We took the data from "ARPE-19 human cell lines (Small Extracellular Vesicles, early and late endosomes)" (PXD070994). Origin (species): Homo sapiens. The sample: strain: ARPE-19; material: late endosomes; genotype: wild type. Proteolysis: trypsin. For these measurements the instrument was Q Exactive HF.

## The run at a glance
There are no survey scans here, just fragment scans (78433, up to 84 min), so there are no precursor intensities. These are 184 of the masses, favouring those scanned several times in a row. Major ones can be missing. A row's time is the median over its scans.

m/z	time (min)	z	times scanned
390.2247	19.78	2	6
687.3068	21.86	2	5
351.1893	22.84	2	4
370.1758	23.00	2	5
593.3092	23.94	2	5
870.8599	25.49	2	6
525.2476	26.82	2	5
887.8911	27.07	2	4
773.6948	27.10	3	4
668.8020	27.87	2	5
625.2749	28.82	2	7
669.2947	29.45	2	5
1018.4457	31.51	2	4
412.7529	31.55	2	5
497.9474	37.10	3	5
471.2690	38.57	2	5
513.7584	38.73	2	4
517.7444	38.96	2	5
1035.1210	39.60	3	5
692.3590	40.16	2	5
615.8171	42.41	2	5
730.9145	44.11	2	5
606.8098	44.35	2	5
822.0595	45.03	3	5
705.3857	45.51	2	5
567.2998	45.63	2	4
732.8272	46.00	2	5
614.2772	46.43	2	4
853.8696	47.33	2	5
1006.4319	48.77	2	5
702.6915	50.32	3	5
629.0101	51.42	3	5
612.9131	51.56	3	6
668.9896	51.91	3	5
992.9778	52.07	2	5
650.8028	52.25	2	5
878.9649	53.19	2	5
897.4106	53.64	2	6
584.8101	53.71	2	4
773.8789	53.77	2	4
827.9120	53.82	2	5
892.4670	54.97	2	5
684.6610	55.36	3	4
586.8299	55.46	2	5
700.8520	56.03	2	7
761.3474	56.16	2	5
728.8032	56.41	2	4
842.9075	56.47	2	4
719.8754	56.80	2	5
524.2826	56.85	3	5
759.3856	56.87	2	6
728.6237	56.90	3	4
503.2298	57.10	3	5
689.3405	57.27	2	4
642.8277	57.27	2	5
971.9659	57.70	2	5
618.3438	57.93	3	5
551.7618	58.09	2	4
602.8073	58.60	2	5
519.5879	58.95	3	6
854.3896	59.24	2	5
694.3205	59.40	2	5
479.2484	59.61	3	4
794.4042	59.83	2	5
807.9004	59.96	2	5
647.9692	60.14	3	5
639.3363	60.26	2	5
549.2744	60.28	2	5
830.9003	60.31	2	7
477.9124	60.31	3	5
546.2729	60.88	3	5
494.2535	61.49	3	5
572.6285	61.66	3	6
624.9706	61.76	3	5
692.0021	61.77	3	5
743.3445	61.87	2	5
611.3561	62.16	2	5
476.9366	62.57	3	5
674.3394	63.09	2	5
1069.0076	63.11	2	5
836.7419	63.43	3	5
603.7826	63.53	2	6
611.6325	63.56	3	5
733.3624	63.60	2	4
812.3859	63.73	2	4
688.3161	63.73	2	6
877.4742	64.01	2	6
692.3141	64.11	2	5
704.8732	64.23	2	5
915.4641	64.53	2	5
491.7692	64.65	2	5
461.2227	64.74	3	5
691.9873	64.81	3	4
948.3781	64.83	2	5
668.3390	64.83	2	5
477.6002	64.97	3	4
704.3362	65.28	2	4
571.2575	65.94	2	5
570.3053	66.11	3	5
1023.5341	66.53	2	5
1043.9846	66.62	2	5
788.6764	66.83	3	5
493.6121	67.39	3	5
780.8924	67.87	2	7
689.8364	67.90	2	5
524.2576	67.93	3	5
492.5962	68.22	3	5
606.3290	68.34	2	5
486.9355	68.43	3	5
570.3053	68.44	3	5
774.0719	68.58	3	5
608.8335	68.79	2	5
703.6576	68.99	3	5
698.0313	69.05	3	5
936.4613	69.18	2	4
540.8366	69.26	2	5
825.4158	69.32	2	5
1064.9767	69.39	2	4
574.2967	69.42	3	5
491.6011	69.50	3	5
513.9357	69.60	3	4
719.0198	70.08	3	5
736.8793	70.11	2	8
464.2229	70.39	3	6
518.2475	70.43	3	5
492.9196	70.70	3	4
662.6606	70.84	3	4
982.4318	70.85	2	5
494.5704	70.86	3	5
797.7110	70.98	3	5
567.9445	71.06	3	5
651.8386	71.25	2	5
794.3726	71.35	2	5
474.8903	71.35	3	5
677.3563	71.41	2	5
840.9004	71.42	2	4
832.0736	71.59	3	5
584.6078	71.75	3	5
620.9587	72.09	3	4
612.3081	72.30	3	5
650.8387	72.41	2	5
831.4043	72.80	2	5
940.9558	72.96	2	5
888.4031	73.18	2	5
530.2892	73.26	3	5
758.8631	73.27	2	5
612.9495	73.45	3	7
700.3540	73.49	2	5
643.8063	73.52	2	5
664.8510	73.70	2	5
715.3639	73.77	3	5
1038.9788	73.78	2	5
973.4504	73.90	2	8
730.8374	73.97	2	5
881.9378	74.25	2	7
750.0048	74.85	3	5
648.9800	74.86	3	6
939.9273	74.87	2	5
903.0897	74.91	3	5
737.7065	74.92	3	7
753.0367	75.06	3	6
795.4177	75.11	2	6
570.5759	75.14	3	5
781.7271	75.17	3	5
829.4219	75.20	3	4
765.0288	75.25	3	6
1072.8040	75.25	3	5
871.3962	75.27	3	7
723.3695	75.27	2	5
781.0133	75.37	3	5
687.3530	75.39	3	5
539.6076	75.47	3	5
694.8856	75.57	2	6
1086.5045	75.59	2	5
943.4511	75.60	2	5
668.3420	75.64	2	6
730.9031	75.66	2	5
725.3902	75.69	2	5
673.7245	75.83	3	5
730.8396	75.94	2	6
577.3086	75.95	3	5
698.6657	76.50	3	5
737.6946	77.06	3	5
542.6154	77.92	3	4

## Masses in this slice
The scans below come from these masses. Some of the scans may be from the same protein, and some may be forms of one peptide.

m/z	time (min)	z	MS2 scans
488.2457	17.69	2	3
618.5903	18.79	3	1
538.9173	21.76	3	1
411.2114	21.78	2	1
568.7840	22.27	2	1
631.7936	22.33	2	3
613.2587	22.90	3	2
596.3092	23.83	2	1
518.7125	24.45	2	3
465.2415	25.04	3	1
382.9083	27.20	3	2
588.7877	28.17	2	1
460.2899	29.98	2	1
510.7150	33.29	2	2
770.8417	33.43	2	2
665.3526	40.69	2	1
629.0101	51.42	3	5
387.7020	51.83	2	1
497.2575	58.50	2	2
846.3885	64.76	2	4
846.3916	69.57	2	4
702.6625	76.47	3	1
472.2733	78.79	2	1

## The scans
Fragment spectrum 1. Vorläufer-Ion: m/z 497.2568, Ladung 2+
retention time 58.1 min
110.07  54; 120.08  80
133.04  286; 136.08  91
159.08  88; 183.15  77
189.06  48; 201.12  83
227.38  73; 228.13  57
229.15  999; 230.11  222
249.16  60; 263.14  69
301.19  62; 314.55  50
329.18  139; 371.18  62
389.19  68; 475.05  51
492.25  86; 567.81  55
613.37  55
Marked peaks:
m/z 229.15: y(2)
m/z 389.19: y(3)
m/z 159.08: b(2)
m/z 230.11: b(3)
m/z 329.18: b(4)
m/z 492.25: b(5)
m/z 301.19: a(4)
m/z 228.13: internal GAV
m/z 263.14: internal VY
m/z 133.04: immonium C(cam)
m/z 136.08: immonium Y
Sequences that fit:
1. TGAVYLC(+57.02)PL (confidence 99%)
Protein: Integrin alpha-3 (ITGA3, P26006)

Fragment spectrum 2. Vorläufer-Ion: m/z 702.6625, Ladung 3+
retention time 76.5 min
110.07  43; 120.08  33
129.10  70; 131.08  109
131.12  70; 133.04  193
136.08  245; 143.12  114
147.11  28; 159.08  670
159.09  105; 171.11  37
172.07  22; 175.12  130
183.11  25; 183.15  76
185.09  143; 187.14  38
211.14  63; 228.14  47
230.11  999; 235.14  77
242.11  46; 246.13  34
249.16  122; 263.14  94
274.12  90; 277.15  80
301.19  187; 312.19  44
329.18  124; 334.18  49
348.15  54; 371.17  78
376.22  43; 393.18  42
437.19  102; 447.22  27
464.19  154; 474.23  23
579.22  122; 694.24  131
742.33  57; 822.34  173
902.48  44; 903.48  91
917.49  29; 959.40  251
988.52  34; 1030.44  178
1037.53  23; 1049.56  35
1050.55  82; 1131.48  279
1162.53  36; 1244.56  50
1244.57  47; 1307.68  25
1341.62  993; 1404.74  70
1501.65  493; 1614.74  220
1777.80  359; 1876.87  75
Relative to scan 1, this peptide measures about 1112.47 Da heavier. Recurring here: scan 1's b(2), b(3) and b(4). Moved by the same mass: that scan's y(2) to 1341.62 (y(11) here), y(3) to 1501.65 (y(12) here).
Marked peaks:
m/z 175.12: y(1)
m/z 464.19: y(3)
m/z 579.22: y(4)
m/z 694.24: y(5)
m/z 822.34: y(6)
m/z 959.40: y(7)
m/z 1030.44: y(8)
m/z 1131.48: y(9)
m/z 1244.57: y(10)
m/z 1341.62: y(11)
m/z 1501.65: y(12)
m/z 1614.74: y(13)
m/z 1777.80: y(14)
m/z 1876.87: y(15)
m/z 159.08: b(2)
m/z 230.11: b(3)
m/z 329.18: b(4)
m/z 742.33: y(12)-H2O(2+)
m/z 474.23: b(5)-H2O
m/z 131.08: a(2)
m/z 301.19: a(4)
m/z 143.12: internal AV-CO
m/z 171.11: internal AV
m/z 183.15: internal PL-CO
m/z 211.14: internal PL
m/z 228.14: internal GAV
m/z 235.14: internal VY-CO
m/z 246.13: internal LC(+57.02)-CO
m/z 249.16: internal YL-CO
m/z 263.14: internal VY
m/z 274.12: internal LC(+57.02)
m/z 277.15: internal YL
m/z 312.19: internal PLT
m/z 334.18: internal AVY
m/z 371.17: internal LC(+57.02)P
m/z 376.22: internal VYL
m/z 437.19: internal YLC(+57.02)
m/z 110.07: immonium H
m/z 133.04: immonium C(cam)
m/z 136.08: immonium Y
Sequences that fit:
1. TGAVYLC(+57.02)PLTAHKDDC(+57.02)ER (confidence 99%)
Protein: Integrin alpha-3 (ITGA3, P26006)

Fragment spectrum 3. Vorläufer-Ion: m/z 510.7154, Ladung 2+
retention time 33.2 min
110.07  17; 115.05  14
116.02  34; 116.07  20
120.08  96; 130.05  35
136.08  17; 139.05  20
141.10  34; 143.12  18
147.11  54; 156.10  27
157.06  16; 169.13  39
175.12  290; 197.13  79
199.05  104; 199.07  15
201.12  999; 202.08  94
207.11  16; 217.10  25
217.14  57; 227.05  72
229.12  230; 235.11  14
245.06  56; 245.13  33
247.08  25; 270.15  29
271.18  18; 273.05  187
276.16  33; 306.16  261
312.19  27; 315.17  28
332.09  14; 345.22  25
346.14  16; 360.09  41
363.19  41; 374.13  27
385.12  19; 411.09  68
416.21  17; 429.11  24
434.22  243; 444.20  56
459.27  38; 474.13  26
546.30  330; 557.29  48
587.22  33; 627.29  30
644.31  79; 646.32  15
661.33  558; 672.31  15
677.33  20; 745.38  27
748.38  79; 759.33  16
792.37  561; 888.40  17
Marked peaks:
m/z 175.12: y(1)
m/z 306.16: y(2)
m/z 434.22: y(3)
m/z 748.38: y(6)
m/z 273.05: b(2)
m/z 360.09: b(3)
m/z 474.13: b(4)
m/z 587.22: b(5)
m/z 116.02: a(1)
m/z 245.06: a(2)
m/z 332.09: a(3)
m/z 315.17: internal SNL
Sequences that fit:
1. C(+39.99)ESNLQMR (confidence 75%)
Protein: Integrin alpha-3 (ITGA3, P26006), if the peptide is right

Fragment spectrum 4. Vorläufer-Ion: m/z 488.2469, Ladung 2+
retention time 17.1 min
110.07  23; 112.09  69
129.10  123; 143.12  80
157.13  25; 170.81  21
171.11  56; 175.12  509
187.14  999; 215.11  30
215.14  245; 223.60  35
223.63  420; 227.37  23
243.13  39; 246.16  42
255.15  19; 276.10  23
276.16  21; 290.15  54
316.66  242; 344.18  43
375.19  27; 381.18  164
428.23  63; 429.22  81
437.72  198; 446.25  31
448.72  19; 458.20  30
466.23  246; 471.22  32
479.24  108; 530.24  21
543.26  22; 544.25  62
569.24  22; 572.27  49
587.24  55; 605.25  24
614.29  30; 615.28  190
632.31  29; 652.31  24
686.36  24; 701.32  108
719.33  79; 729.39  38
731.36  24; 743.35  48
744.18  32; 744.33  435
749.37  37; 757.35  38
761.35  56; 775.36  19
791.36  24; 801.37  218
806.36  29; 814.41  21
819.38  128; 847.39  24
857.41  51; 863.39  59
Marked peaks:
m/z 175.12: y(1)
m/z 290.15: y(2)
m/z 446.25: y(3)
m/z 632.31: y(5)
m/z 316.66: y(5)(2+)
m/z 761.35: y(6)
m/z 381.18: y(6)(2+)
m/z 437.72: y(7)(2+)
m/z 215.14: b(2)
m/z 344.18: b(3)
m/z 801.37: b(7)
m/z 428.23: y(3)-H2O
m/z 429.22: y(3)-NH3
m/z 543.26: y(4)-H2O
m/z 544.25: y(4)-NH3
m/z 614.29: y(5)-H2O
m/z 615.28: y(5)-NH3
m/z 743.35: y(6)-H2O
m/z 744.33: y(6)-NH3
m/z 857.41: y(7)-NH3
m/z 187.14: a(2)
m/z 479.24: precursor-H2O(2+)
m/z 243.13: internal LE
m/z 458.20: internal ADRD
m/z 112.09: immonium R-NH3
Sequences that fit:
1. TLEADRDR (confidence 99%)
Protein: Integrin alpha-3 (ITGA3, P26006)

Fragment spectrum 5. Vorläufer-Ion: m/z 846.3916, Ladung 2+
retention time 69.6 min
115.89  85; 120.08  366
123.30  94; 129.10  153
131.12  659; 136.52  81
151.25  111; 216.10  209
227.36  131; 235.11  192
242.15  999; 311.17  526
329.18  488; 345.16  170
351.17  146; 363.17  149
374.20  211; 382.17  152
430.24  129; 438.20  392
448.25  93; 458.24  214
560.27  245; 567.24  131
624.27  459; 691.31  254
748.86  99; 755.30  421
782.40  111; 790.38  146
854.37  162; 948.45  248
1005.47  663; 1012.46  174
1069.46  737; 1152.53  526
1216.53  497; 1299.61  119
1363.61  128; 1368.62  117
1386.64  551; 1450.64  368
Marked peaks:
m/z 351.17: y(3)
m/z 438.20: y(4)
m/z 567.24: y(5)
m/z 624.27: y(6)
m/z 755.30: y(7)
m/z 854.37: y(8)
m/z 1012.46: y(10)
m/z 1069.46: y(11)
m/z 1216.53: y(12)
m/z 1363.61: y(13)
m/z 1450.64: y(14)
m/z 242.15: b(2)
m/z 329.18: b(3)
m/z 129.10: y(1)-H2O
m/z 374.20: y(4)-CH4SO
m/z 560.27: y(6)-CH4SO
m/z 691.31: y(7)-CH4SO
m/z 790.38: y(8)-CH4SO
m/z 1005.47: y(11)-CH4SO
m/z 1152.53: y(12)-CH4SO
m/z 1299.61: y(13)-CH4SO
m/z 1386.64: y(14)-CH4SO
m/z 311.17: b(3)-H2O
m/z 458.24: b(4)-H2O
m/z 216.10: internal QS
m/z 235.11: internal SF
m/z 345.16: internal QSF-H2O
m/z 363.17: internal QSF
m/z 120.08: immonium F
Sequences that fit:
1. LQSFFGGTVMGESGM(+15.99)K (confidence 99%)
Protein: Integrin alpha-3 (ITGA3, P26006)

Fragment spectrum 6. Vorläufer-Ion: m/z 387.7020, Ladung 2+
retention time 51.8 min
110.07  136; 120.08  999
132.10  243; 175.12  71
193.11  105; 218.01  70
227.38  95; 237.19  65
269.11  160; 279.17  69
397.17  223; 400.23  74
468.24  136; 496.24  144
Marked peaks:
m/z 132.10: y(1)
m/z 279.17: y(2)
m/z 269.11: b(2)
m/z 397.17: b(4)
m/z 496.24: b(5)
m/z 468.24: a(5)
m/z 110.07: immonium H
m/z 120.08: immonium F
Sequences that fit:
1. HMGAVFL (confidence 95%)
Protein: Integrin alpha-3 (ITGA3, P26006)

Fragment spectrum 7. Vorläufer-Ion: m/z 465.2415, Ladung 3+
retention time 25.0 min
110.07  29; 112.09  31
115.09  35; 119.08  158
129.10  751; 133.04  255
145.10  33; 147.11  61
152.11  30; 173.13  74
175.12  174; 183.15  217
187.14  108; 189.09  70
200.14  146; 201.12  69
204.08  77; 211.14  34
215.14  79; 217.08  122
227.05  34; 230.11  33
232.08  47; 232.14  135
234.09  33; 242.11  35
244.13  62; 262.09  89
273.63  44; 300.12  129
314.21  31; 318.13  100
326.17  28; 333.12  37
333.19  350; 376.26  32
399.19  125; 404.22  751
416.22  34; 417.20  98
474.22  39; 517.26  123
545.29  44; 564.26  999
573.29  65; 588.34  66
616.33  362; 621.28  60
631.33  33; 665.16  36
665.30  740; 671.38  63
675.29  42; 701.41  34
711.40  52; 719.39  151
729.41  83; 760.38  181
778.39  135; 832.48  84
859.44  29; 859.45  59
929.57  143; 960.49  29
Marked peaks:
m/z 175.12: y(1)
m/z 232.14: y(2)
m/z 333.19: y(3)
m/z 404.22: y(4)
m/z 564.26: y(5)
m/z 665.30: y(6)
m/z 778.39: y(7)
m/z 200.14: b(2)
m/z 416.22: b(4)
m/z 517.26: b(5)
m/z 616.33: b(6)
m/z 273.63: y(5)-H2O(2+)
m/z 760.38: y(7)-H2O
m/z 859.45: y(8)-H2O
m/z 960.49: y(9)-H2O
m/z 399.19: b(4)-NH3
m/z 711.40: b(7)-H2O
m/z 588.34: a(6)
m/z 173.13: internal TV-CO
m/z 187.14: internal LT-CO
m/z 189.09: internal SE-CO
m/z 201.12: internal TV
m/z 204.08: internal C(+57.02)A-CO
m/z 215.14: internal LT
m/z 217.08: internal SE
m/z 230.11: internal ATG
m/z 232.08: internal C(+57.02)A
m/z 234.09: internal TC(+57.02)-CO
m/z 262.09: internal TC(+57.02)
m/z 300.12: internal SET-H2O
m/z 314.21: internal TVL
m/z 318.13: internal SET
m/z 417.20: internal SETV
m/z 112.09: immonium R-NH3
m/z 133.04: immonium C(cam)
Sequences that fit:
1. AKSETVLTC(+57.02)ATGR (confidence 99%)
Protein: Integrin alpha-3 (ITGA3, P26006)

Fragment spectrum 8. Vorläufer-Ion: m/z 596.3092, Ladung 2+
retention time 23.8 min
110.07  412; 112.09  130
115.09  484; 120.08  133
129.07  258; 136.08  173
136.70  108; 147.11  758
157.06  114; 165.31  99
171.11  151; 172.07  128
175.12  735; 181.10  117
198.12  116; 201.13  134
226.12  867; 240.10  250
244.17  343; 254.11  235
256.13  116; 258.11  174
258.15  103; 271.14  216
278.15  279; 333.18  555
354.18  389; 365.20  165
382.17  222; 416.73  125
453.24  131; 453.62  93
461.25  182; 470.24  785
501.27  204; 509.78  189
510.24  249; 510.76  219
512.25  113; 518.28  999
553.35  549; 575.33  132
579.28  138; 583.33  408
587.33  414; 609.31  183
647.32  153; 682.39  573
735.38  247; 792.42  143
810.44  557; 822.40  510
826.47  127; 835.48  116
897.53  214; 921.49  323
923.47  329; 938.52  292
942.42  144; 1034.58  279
Marked peaks:
m/z 147.11: y(1)
m/z 333.18: y(3)
m/z 470.24: y(4)
m/z 583.33: y(5)
m/z 682.39: y(6)
m/z 810.44: y(7)
m/z 938.52: y(8)
m/z 518.28: y(9)(2+)
m/z 157.06: b(1)
m/z 254.11: b(2)
m/z 382.17: b(3)
m/z 510.24: b(4)
m/z 609.31: b(5)
m/z 258.15: y(2)-H2O
m/z 921.49: y(8)-NH3
m/z 461.25: y(8)-NH3(2+)
m/z 509.78: y(9)-NH3(2+)
m/z 129.07: a(1)
m/z 226.12: a(2)
m/z 354.18: a(3)
m/z 110.07: immonium H
Sequences that fit:
1. (+27.99)-QPQQVIHGEK (confidence 90%)
Protein: Integrin alpha-3 (ITGA3, P26006)

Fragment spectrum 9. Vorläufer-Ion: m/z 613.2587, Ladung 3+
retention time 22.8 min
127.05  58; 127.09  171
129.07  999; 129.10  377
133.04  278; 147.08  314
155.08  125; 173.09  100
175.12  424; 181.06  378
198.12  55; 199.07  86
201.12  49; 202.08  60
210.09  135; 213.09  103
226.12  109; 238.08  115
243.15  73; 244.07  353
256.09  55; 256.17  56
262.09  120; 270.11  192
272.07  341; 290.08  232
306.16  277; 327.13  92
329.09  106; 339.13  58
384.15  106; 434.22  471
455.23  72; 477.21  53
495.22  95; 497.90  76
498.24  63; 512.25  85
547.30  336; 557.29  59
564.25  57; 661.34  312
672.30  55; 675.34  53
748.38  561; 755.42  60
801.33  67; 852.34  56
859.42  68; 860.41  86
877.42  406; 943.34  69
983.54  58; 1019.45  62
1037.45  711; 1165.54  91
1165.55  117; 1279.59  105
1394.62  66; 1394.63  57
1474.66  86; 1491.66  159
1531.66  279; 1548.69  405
Marked peaks:
m/z 175.12: y(1)
m/z 306.16: y(2)
m/z 434.22: y(3)
m/z 547.30: y(4)
m/z 661.34: y(5)
m/z 748.38: y(6)
m/z 877.42: y(7)
m/z 1037.45: y(8)
m/z 1165.55: y(9)
m/z 1279.59: y(10)
m/z 1394.62: y(11)
m/z 1491.66: y(12)
m/z 497.90: y(12)(3+)
m/z 1548.69: y(13)
m/z 290.08: b(2)
m/z 801.33: b(7)
m/z 859.42: y(7)-H2O
m/z 1019.45: y(8)-H2O
m/z 1474.66: y(12)-NH3
m/z 1531.66: y(13)-NH3
m/z 272.07: b(2)-H2O
m/z 329.09: b(3)-H2O
m/z 943.34: b(8)-H2O
m/z 262.09: a(2)
m/z 127.09: internal GP-CO
m/z 155.08: internal GP
m/z 202.08: internal SN
m/z 213.09: internal PD
m/z 243.15: internal NK
m/z 270.11: internal GPD
m/z 327.13: internal PDN
m/z 384.15: internal GPDN
m/z 455.23: internal PDNK
m/z 133.04: immonium C(cam)
Sequences that fit:
1. EC(+57.02)GPDNKC(+57.02)ESNLQMR (confidence 99%)
Protein: Integrin alpha-3 (ITGA3, P26006)

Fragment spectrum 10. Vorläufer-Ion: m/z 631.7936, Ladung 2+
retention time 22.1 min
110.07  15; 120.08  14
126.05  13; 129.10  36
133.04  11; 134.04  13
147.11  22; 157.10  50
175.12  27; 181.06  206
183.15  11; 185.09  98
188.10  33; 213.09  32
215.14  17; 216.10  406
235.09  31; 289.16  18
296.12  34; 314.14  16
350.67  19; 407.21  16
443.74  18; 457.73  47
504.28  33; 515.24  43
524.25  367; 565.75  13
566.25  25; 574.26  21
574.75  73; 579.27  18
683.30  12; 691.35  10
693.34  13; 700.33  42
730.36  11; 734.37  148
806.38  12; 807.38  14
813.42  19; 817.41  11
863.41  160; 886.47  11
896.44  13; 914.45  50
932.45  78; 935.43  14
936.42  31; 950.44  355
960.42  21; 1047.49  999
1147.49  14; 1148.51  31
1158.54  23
Marked peaks:
m/z 134.04: y(1)
m/z 235.09: y(2)
m/z 504.28: y(4)
m/z 734.37: y(6)
m/z 863.41: y(7)
m/z 950.44: y(8)
m/z 1047.49: y(9)
m/z 524.25: y(9)(2+)
m/z 216.10: b(2)
m/z 515.24: y(9)-H2O(2+)
m/z 1158.54: y(10)-NH3
m/z 579.27: y(10)-H2O(2+)
m/z 296.12: b(3)-NH3
m/z 188.10: a(2)
m/z 157.10: internal PS-CO
m/z 185.09: internal PS
m/z 215.14: internal LT
m/z 314.14: internal PSE
m/z 700.33: internal PSETER
Sequences that fit:
1. SQPSETERLTD (confidence 99%)
Protein: Integrin alpha-3 (ITGA3, P26006)

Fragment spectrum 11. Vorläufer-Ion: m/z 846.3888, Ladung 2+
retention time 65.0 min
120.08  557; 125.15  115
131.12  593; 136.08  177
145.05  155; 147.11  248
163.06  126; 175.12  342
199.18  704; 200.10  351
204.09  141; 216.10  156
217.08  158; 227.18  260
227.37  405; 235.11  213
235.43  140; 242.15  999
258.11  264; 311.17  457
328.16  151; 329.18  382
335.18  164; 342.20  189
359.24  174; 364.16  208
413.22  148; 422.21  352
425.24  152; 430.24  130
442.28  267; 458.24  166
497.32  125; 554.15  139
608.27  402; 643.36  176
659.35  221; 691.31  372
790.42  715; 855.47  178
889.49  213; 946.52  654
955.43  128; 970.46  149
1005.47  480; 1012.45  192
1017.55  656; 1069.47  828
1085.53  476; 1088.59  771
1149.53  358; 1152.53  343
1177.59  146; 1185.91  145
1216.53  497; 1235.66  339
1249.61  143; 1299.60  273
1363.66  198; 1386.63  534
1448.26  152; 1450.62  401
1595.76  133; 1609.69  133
The same precursor as scan 5, but 5 min earlier. A modification may sit on another residue here, which would move the fragments between the two sites. The peaks in common include that scan's b(2), b(3), y(10), y(11), y(12) and y(14).
Marked peaks:
m/z 147.11: y(1)
m/z 335.18: y(3)
m/z 422.21: y(4)
m/z 608.27: y(6)
m/z 1012.45: y(10)
m/z 1069.47: y(11)
m/z 1216.53: y(12)
m/z 1450.62: y(14)
m/z 242.15: b(2)
m/z 329.18: b(3)
m/z 691.31: y(7)-CH4SO
m/z 1005.47: y(11)-CH4SO
m/z 1152.53: y(12)-CH4SO
m/z 1299.60: y(13)-CH4SO
m/z 1386.63: y(14)-CH4SO
m/z 311.17: b(3)-H2O
m/z 458.24: b(4)-H2O
m/z 216.10: internal GGT
m/z 120.08: immonium F
Sequences that fit:
1. LQSFFGGTVM(+15.99)GESGMK (confidence 99%)
Protein: Integrin alpha-3 (ITGA3, P26006)
Looks chimeric with: AQQEFAAGVFSNPAVR (2+, m/z 846.43): y(1) 175.12, b(2) 200.10, b(3) 328.16, y(4) 442.28, y(7) 790.42, y(8) 889.49, y(10) 1017.55, y(11) 1088.59, y(12) 1235.66

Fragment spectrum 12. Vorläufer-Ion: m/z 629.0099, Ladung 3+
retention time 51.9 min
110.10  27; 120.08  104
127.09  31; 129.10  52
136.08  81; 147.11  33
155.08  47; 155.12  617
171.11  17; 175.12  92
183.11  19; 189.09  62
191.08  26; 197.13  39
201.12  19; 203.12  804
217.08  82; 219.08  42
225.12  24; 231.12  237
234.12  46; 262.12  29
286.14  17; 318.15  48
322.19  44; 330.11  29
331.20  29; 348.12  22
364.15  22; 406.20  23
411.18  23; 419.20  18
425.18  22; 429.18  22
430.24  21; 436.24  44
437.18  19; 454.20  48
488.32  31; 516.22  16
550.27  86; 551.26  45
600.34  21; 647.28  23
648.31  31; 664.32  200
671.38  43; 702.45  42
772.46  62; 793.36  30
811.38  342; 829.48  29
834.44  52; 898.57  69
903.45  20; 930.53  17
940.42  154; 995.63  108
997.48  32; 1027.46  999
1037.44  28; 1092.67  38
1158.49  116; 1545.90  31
Marked peaks:
m/z 147.11: y(1)
m/z 488.32: y(5)
m/z 702.45: y(7)
m/z 898.57: y(9)
m/z 995.63: y(10)
m/z 1092.67: y(11)
m/z 225.12: b(2)
m/z 793.36: b(9)
m/z 129.10: y(1)-H2O
m/z 197.13: a(2)
Sequences that fit:
1. (-17.03)-QLDPGGGQGPPPVTLAAAKK (confidence 90%)
Protein: Integrin alpha-3 (ITGA3, P26006)
Looks chimeric with: NFYYAAVPSAR (2+, m/z 629.82): y(1) 175.12, b(2) 262.12, b(3) 425.18, y(4) 430.24, y(6) 600.34, y(7) 671.38, y(8) 834.44

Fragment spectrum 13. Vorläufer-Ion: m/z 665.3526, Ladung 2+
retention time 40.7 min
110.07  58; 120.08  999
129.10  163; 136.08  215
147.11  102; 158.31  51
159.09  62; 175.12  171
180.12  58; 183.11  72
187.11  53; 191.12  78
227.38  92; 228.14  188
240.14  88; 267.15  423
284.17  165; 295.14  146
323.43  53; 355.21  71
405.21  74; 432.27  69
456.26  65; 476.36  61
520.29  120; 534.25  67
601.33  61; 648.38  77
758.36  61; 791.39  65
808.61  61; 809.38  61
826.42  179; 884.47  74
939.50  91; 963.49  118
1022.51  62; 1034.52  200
Marked peaks:
m/z 147.11: y(1)
m/z 284.17: y(2)
m/z 355.21: y(3)
m/z 456.26: y(4)
m/z 826.42: y(7)
m/z 939.50: y(8)
m/z 601.33: y(10)(2+)
m/z 228.14: b(3)
m/z 129.10: y(1)-H2O
m/z 267.15: y(2)-NH3
m/z 648.38: y(6)-H2O
m/z 520.29: internal PLTAH
m/z 110.07: immonium H
m/z 136.08: immonium Y
Sequences that fit:
1. GAVYLC(+57.02)PLTAHK (confidence 99%)
Protein: Integrin alpha-3 (ITGA3, P26006)

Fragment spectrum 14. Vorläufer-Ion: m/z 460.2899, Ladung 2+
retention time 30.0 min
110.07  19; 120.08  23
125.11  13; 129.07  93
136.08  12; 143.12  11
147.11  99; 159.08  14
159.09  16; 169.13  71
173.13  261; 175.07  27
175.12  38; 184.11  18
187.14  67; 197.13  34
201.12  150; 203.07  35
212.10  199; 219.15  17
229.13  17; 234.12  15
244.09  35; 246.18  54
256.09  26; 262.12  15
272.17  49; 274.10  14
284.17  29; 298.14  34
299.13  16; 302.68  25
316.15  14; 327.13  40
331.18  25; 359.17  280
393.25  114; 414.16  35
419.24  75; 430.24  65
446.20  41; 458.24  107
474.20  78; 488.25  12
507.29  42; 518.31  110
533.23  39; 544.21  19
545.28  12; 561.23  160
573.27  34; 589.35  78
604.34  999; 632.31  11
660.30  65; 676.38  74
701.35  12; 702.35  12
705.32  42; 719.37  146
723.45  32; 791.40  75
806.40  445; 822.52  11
Marked peaks:
m/z 147.11: y(1)
m/z 284.17: y(2)
m/z 723.45: y(6)
m/z 822.52: y(7)
m/z 197.13: b(2)
m/z 169.13: a(2)
m/z 110.07: immonium H
Sequences that fit:
1. PVINIVHK (confidence 25%)
Protein: Integrin alpha-3 (ITGA3, P26006), if the peptide is right

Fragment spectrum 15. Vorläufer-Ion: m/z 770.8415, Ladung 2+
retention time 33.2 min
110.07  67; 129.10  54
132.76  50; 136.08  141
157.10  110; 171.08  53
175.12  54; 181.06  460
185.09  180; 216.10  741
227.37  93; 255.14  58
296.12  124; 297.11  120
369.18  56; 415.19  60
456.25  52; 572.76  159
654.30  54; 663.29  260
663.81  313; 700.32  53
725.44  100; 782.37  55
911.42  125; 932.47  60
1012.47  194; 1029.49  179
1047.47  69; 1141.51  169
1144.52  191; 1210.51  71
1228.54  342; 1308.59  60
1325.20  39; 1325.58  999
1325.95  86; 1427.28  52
Compared with scan 10, the neutral mass is about 278.10 Da heavier. Shared peaks include that scan's b(2). Moved by the same mass: scan 10's y(4) to 782.37 (y(6) here), y(6) to 1012.47 (y(8) here), y(7) to 1141.51 (y(9) here), y(8) to 1228.54 (y(10) here), y(9) to 1325.58 (y(11) here).
Marked peaks:
m/z 297.11: y(2)
m/z 782.37: y(6)
m/z 911.42: y(7)
m/z 1012.47: y(8)
m/z 1141.51: y(9)
m/z 1228.54: y(10)
m/z 1325.58: y(11)
m/z 663.29: y(11)(2+)
m/z 216.10: b(2)
m/z 1210.51: y(10)-H2O
m/z 654.30: y(11)-H2O(2+)
m/z 296.12: b(3)-NH3
m/z 157.10: internal PS-CO
m/z 185.09: internal PS
m/z 415.19: internal PSET
m/z 136.08: immonium Y
Sequences that fit:
1. SQPSETERLTDDY (confidence 99%)
Protein: Integrin alpha-3 (ITGA3, P26006)

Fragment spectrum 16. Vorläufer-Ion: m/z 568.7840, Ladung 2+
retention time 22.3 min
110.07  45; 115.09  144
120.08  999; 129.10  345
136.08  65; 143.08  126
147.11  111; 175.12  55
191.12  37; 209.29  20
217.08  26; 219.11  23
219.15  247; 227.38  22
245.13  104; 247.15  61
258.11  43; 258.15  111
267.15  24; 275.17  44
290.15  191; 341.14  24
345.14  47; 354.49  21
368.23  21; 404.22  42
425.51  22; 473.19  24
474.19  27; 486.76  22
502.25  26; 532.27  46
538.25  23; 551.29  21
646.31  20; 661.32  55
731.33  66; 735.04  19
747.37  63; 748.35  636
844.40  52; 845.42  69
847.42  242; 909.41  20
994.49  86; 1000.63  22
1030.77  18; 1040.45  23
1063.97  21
Marked peaks:
m/z 147.11: y(1)
m/z 275.17: y(2)
m/z 404.22: y(3)
m/z 532.27: y(4)
m/z 661.32: y(5)
m/z 748.35: y(6)
m/z 847.42: y(7)
m/z 994.49: y(8)
m/z 143.08: b(2)
m/z 290.15: b(3)
m/z 129.10: y(1)-H2O
m/z 258.15: y(2)-NH3
m/z 731.33: y(6)-NH3
m/z 115.09: a(2)
m/z 217.08: internal SE
m/z 219.15: internal FV-CO
m/z 247.15: internal FV
m/z 345.14: internal SEQ
m/z 474.19: internal SEQQ(+0.98)
m/z 120.08: immonium F
Sequences that fit:
1. AAFVSEQQ(+0.98)QK (confidence 90%)
2. AAFVSEQQQ(+0.98)K (confidence 5%)
Protein: Integrin alpha-3 (ITGA3, P26006)

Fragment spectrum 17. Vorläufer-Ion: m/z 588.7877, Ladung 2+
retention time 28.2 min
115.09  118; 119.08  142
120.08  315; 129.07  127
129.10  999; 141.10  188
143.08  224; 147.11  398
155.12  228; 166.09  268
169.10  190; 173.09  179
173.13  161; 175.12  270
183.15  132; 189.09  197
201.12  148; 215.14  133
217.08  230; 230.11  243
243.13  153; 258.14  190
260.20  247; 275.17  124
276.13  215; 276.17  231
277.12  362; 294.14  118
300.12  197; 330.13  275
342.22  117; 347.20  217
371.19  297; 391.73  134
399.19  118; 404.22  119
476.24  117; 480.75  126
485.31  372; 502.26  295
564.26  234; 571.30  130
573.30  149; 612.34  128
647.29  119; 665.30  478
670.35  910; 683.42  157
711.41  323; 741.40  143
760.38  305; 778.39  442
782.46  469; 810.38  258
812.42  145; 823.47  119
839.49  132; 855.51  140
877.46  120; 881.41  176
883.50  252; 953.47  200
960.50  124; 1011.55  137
Against scan 7, the neutral mass is about 217.14 Da lighter. Recurring here: that scan's y(1), y(4), y(5), y(6) and y(7). Moved by the same mass: scan 7's b(5) to 300.12 (b(3) here), b(6) to 399.19 (b(4) here).
Marked peaks:
m/z 175.12: y(1)
m/z 404.22: y(4)
m/z 564.26: y(5)
m/z 665.30: y(6)
m/z 778.39: y(7)
m/z 877.46: y(8)
m/z 960.50: y(9)
m/z 480.75: y(9)(2+)
m/z 217.08: b(2)
m/z 300.12: b(3)
m/z 399.19: b(4)
m/z 647.29: y(6)-H2O
m/z 760.38: y(7)-H2O
m/z 189.09: a(2)
m/z 371.19: a(4)
m/z 230.11: internal ATG
Sequences that fit:
1. SET(-18.01)VLTC(+57.02)ATGR (confidence 90%)
Protein: Integrin alpha-3 (ITGA3, P26006)

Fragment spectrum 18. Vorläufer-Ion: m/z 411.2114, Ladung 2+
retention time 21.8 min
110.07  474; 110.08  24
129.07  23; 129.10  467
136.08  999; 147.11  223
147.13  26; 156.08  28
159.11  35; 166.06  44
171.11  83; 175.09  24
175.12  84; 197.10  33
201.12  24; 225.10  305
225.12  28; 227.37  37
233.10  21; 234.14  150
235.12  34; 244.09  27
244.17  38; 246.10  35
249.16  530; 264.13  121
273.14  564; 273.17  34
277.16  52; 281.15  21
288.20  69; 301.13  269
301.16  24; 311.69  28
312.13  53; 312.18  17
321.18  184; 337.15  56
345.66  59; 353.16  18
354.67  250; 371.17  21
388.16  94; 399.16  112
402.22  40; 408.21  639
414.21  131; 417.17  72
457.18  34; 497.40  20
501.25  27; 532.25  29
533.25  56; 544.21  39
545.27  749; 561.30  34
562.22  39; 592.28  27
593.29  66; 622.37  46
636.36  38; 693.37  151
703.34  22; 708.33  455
Marked peaks:
m/z 147.11: y(1)
m/z 234.14: y(2)
m/z 321.18: y(3)
m/z 408.21: y(4)
m/z 545.27: y(5)
m/z 273.14: y(5)(2+)
m/z 708.33: y(6)
m/z 354.67: y(6)(2+)
m/z 277.16: b(2)
m/z 414.21: b(3)
m/z 501.25: b(4)
m/z 129.10: y(1)-H2O
m/z 264.13: y(5)-H2O(2+)
m/z 345.66: y(6)-H2O(2+)
m/z 249.16: a(2)
m/z 197.10: internal HS-CO
m/z 225.10: internal HS
m/z 301.13: internal YH
m/z 312.13: internal HSS
m/z 388.16: internal YHS
m/z 399.16: internal HSSS
m/z 110.07: immonium H
m/z 136.08: immonium Y
Sequences that fit:
1. IYHSSSK (confidence 99%)
Protein: Integrin alpha-3 (ITGA3, P26006)

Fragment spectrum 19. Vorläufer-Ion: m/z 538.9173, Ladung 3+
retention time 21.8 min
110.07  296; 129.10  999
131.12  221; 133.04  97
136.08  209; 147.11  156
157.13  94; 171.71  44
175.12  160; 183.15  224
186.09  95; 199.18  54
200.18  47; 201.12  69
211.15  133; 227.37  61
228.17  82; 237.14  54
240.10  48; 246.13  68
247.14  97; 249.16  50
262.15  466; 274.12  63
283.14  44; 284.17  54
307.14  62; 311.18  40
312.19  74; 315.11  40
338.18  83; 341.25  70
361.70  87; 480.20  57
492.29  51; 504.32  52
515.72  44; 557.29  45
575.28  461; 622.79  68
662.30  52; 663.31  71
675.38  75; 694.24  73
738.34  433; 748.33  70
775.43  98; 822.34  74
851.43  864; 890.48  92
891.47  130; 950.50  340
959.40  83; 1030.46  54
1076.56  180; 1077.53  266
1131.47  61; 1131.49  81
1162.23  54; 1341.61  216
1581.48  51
Against scan 2, the neutral mass is about 491.24 Da lighter. Recurring here: scan 2's y(1), y(5), y(6), y(7), y(9) and y(11).
Marked peaks:
m/z 175.12: y(1)
m/z 694.24: y(5)
m/z 822.34: y(6)
m/z 959.40: y(7)
m/z 480.20: y(7)(2+)
m/z 515.72: y(8)(2+)
m/z 1131.49: y(9)
m/z 622.79: y(10)(2+)
m/z 1341.61: y(11)
m/z 274.12: b(2)
m/z 662.30: y(11)-H2O(2+)
m/z 246.13: a(2)
m/z 110.07: immonium H
m/z 133.04: immonium C(cam)
Sequences that fit:
1. LC(+57.02)PLTAHKDDC(+57.02)ER (confidence 98%)
Protein: Integrin alpha-3 (ITGA3, P26006)

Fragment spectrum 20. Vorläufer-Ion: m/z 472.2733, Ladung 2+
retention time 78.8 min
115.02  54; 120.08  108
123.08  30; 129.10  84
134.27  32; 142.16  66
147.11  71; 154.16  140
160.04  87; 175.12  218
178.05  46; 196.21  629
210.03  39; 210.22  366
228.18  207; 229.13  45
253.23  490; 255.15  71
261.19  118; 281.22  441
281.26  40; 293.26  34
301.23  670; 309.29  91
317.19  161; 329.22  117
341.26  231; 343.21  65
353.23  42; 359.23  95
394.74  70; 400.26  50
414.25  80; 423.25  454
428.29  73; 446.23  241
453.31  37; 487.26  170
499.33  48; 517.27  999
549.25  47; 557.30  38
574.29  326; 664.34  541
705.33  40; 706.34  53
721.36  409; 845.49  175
Marked peaks:
m/z 175.12: y(1)
m/z 317.19: y(3)
m/z 446.23: y(4)
m/z 517.27: y(5)
m/z 229.13: y(2)-NH3
Sequences that fit:
1. KARAAEAAR (confidence 50%)
Protein: Cyclin-dependent kinase 13 (CDK13, Q14004), if the peptide is right

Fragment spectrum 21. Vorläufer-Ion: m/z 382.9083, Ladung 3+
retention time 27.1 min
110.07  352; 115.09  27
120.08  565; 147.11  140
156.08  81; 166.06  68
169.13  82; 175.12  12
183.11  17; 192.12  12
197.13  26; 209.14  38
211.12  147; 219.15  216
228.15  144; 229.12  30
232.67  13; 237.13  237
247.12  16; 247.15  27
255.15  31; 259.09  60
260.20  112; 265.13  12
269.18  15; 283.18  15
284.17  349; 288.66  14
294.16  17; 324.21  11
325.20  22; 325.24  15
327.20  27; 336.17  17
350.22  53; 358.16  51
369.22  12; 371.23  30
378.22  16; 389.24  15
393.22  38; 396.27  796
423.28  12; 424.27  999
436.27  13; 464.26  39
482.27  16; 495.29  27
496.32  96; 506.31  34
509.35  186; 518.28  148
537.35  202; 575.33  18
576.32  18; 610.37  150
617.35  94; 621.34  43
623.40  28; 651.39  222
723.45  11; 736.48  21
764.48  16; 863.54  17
Marked peaks:
m/z 147.11: y(1)
m/z 284.17: y(2)
m/z 192.12: y(3)(2+)
m/z 496.32: y(4)
m/z 610.37: y(5)
m/z 723.45: y(6)
m/z 228.15: b(2)
m/z 325.20: b(3)
m/z 424.27: b(4)
m/z 537.35: b(5)
m/z 269.18: b(5)(2+)
m/z 651.39: b(6)
m/z 764.48: b(7)
m/z 863.54: b(8)
m/z 211.12: b(2)-NH3
m/z 396.27: a(4)
m/z 509.35: a(5)
m/z 623.40: a(6)
m/z 736.48: a(7)
m/z 169.13: internal PV-CO
m/z 197.13: internal PV
m/z 209.14: internal VH-CO
m/z 237.13: internal VH
m/z 327.20: internal VIN
m/z 350.22: internal IVH
m/z 464.26: internal NIVH
m/z 110.07: immonium H
Sequences that fit:
1. ARPVINIVHK (confidence 99%)
Protein: Integrin alpha-3 (ITGA3, P26006)

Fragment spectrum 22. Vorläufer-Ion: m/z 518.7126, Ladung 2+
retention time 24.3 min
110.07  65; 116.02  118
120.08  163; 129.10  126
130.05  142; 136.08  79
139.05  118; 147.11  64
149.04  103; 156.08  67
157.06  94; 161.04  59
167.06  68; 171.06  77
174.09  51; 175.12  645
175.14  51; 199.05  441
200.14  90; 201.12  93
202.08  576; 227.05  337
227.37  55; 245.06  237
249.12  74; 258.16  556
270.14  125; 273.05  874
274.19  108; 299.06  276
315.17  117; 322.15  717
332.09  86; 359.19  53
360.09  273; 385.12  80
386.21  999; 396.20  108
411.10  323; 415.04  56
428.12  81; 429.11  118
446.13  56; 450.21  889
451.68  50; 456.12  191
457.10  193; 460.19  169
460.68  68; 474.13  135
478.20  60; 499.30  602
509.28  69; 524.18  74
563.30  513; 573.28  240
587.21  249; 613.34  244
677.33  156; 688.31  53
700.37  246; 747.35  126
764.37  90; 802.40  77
Marked peaks:
m/z 175.12: y(1)
m/z 322.15: y(2)
m/z 450.21: y(3)
m/z 563.30: y(4)
m/z 677.33: y(5)
m/z 764.37: y(6)
m/z 273.05: b(2)
m/z 360.09: b(3)
m/z 474.13: b(4)
m/z 587.21: b(5)
m/z 258.16: y(2)-CH4SO
m/z 386.21: y(3)-CH4SO
m/z 499.30: y(4)-CH4SO
m/z 613.34: y(5)-CH4SO
m/z 700.37: y(6)-CH4SO
m/z 747.35: y(6)-NH3
m/z 456.12: b(4)-H2O
m/z 457.10: b(4)-NH3
m/z 116.02: a(1)
m/z 245.06: a(2)
m/z 332.09: a(3)
m/z 446.13: a(4)
m/z 174.09: internal SN-CO
m/z 202.08: internal SN
m/z 315.17: internal SNL
Sequences that fit:
1. C(+39.99)ESNLQM(+15.99)R (confidence 75%)
Protein: Integrin alpha-3 (ITGA3, P26006), if the peptide is right

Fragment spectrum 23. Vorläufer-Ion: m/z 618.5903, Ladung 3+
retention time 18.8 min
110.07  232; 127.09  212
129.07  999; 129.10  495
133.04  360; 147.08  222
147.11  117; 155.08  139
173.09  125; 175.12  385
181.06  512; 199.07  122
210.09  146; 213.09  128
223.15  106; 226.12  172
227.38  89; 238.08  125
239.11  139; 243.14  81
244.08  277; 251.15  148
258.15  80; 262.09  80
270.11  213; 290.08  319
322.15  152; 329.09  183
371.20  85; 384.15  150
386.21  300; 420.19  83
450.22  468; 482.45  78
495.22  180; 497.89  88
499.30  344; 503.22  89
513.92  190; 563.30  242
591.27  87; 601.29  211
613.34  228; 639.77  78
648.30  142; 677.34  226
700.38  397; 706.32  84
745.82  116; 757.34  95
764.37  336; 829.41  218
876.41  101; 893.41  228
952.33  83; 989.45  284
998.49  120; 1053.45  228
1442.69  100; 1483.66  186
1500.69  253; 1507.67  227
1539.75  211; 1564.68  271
Relative to scan 9, the neutral mass is about 15.99 Da heavier. The peaks in common include scan 9's b(2) and y(1). Moved by the same mass: scan 9's y(2) to 322.15, y(3) to 450.22, y(4) to 563.30, y(5) to 677.34, y(6) to 764.37.
Marked peaks:
m/z 175.12: y(1)
m/z 322.15: y(2)
m/z 450.22: y(3)
m/z 563.30: y(4)
m/z 677.34: y(5)
m/z 764.37: y(6)
m/z 893.41: y(7)
m/z 1053.45: y(8)
m/z 591.27: y(9)(2+)
m/z 648.30: y(10)(2+)
m/z 1507.67: y(12)
m/z 503.22: y(12)(3+)
m/z 1564.68: y(13)
m/z 290.08: b(2)
m/z 258.15: y(2)-CH4SO
m/z 386.21: y(3)-CH4SO
m/z 499.30: y(4)-CH4SO
m/z 613.34: y(5)-CH4SO
m/z 989.45: y(8)-CH4SO
m/z 639.77: y(10)-NH3(2+)
m/z 745.82: y(12)-NH3(2+)
m/z 1500.69: y(13)-CH4SO
m/z 329.09: b(3)-H2O
m/z 262.09: a(2)
m/z 270.11: internal GPD
m/z 384.15: internal GPDN
m/z 133.04: immonium C(cam)
Sequences that fit:
1. EC(+57.02)GPDNKC(+57.02)ESNLQM(+15.99)R (confidence 99%)
Protein: Integrin alpha-3 (ITGA3, P26006)

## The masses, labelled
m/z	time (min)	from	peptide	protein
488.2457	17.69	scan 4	TLEADRDR	ITGA3
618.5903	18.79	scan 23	EC(+57.02)GPDNKC(+57.02)ESNLQM(+15.99)R	ITGA3
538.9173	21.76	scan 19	LC(+57.02)PLTAHKDDC(+57.02)ER	ITGA3
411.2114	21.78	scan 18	IYHSSSK	ITGA3
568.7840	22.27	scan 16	AAFVSEQQ(+0.98)QK (site uncertain)	ITGA3
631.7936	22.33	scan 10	SQPSETERLTD	ITGA3
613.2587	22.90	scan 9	EC(+57.02)GPDNKC(+57.02)ESNLQMR	ITGA3
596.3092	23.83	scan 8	(+27.99)-QPQQVIHGEK	ITGA3
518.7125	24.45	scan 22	C(+39.99)ESNLQM(+15.99)R (uncertain)	ITGA3, if the peptide is right
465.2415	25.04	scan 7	AKSETVLTC(+57.02)ATGR	ITGA3
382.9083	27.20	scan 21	ARPVINIVHK	ITGA3
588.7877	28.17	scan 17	SET(-18.01)VLTC(+57.02)ATGR	ITGA3
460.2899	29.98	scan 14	PVINIVHK (only a guess)	ITGA3, if the peptide is right
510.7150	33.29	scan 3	C(+39.99)ESNLQMR (uncertain)	ITGA3, if the peptide is right
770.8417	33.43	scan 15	SQPSETERLTDDY	ITGA3
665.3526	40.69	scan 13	GAVYLC(+57.02)PLTAHK	ITGA3
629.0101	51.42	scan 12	(-17.03)-QLDPGGGQGPPPVTLAAAKK	ITGA3
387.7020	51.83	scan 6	HMGAVFL	ITGA3
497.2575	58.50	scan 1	TGAVYLC(+57.02)PL	ITGA3
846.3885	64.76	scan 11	LQSFFGGTVM(+15.99)GESGMK	ITGA3
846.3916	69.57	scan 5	LQSFFGGTVMGESGM(+15.99)K	ITGA3
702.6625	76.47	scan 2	TGAVYLC(+57.02)PLTAHKDDC(+57.02)ER	ITGA3
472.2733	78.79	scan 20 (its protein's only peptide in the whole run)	KARAAEAAR (uncertain)	CDK13, if the peptide is right (rests on one peptide)

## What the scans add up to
- Scans 1, 2, 4, 5, 6, 7, 8, 9, 10, 11, 12, 13, 15, 16, 17, 18, 19, 21 and 23: 17 peptides of Integrin alpha-3 (ITGA3, P26006). These scans cover residues 88-105, 277-283, 401-407, 412-421, 462-471, 517-524, 614-638, 771-786, 876-908 and 1039-1051 of its 1051 residues. Scans 3, 14 and 22 may belong here too.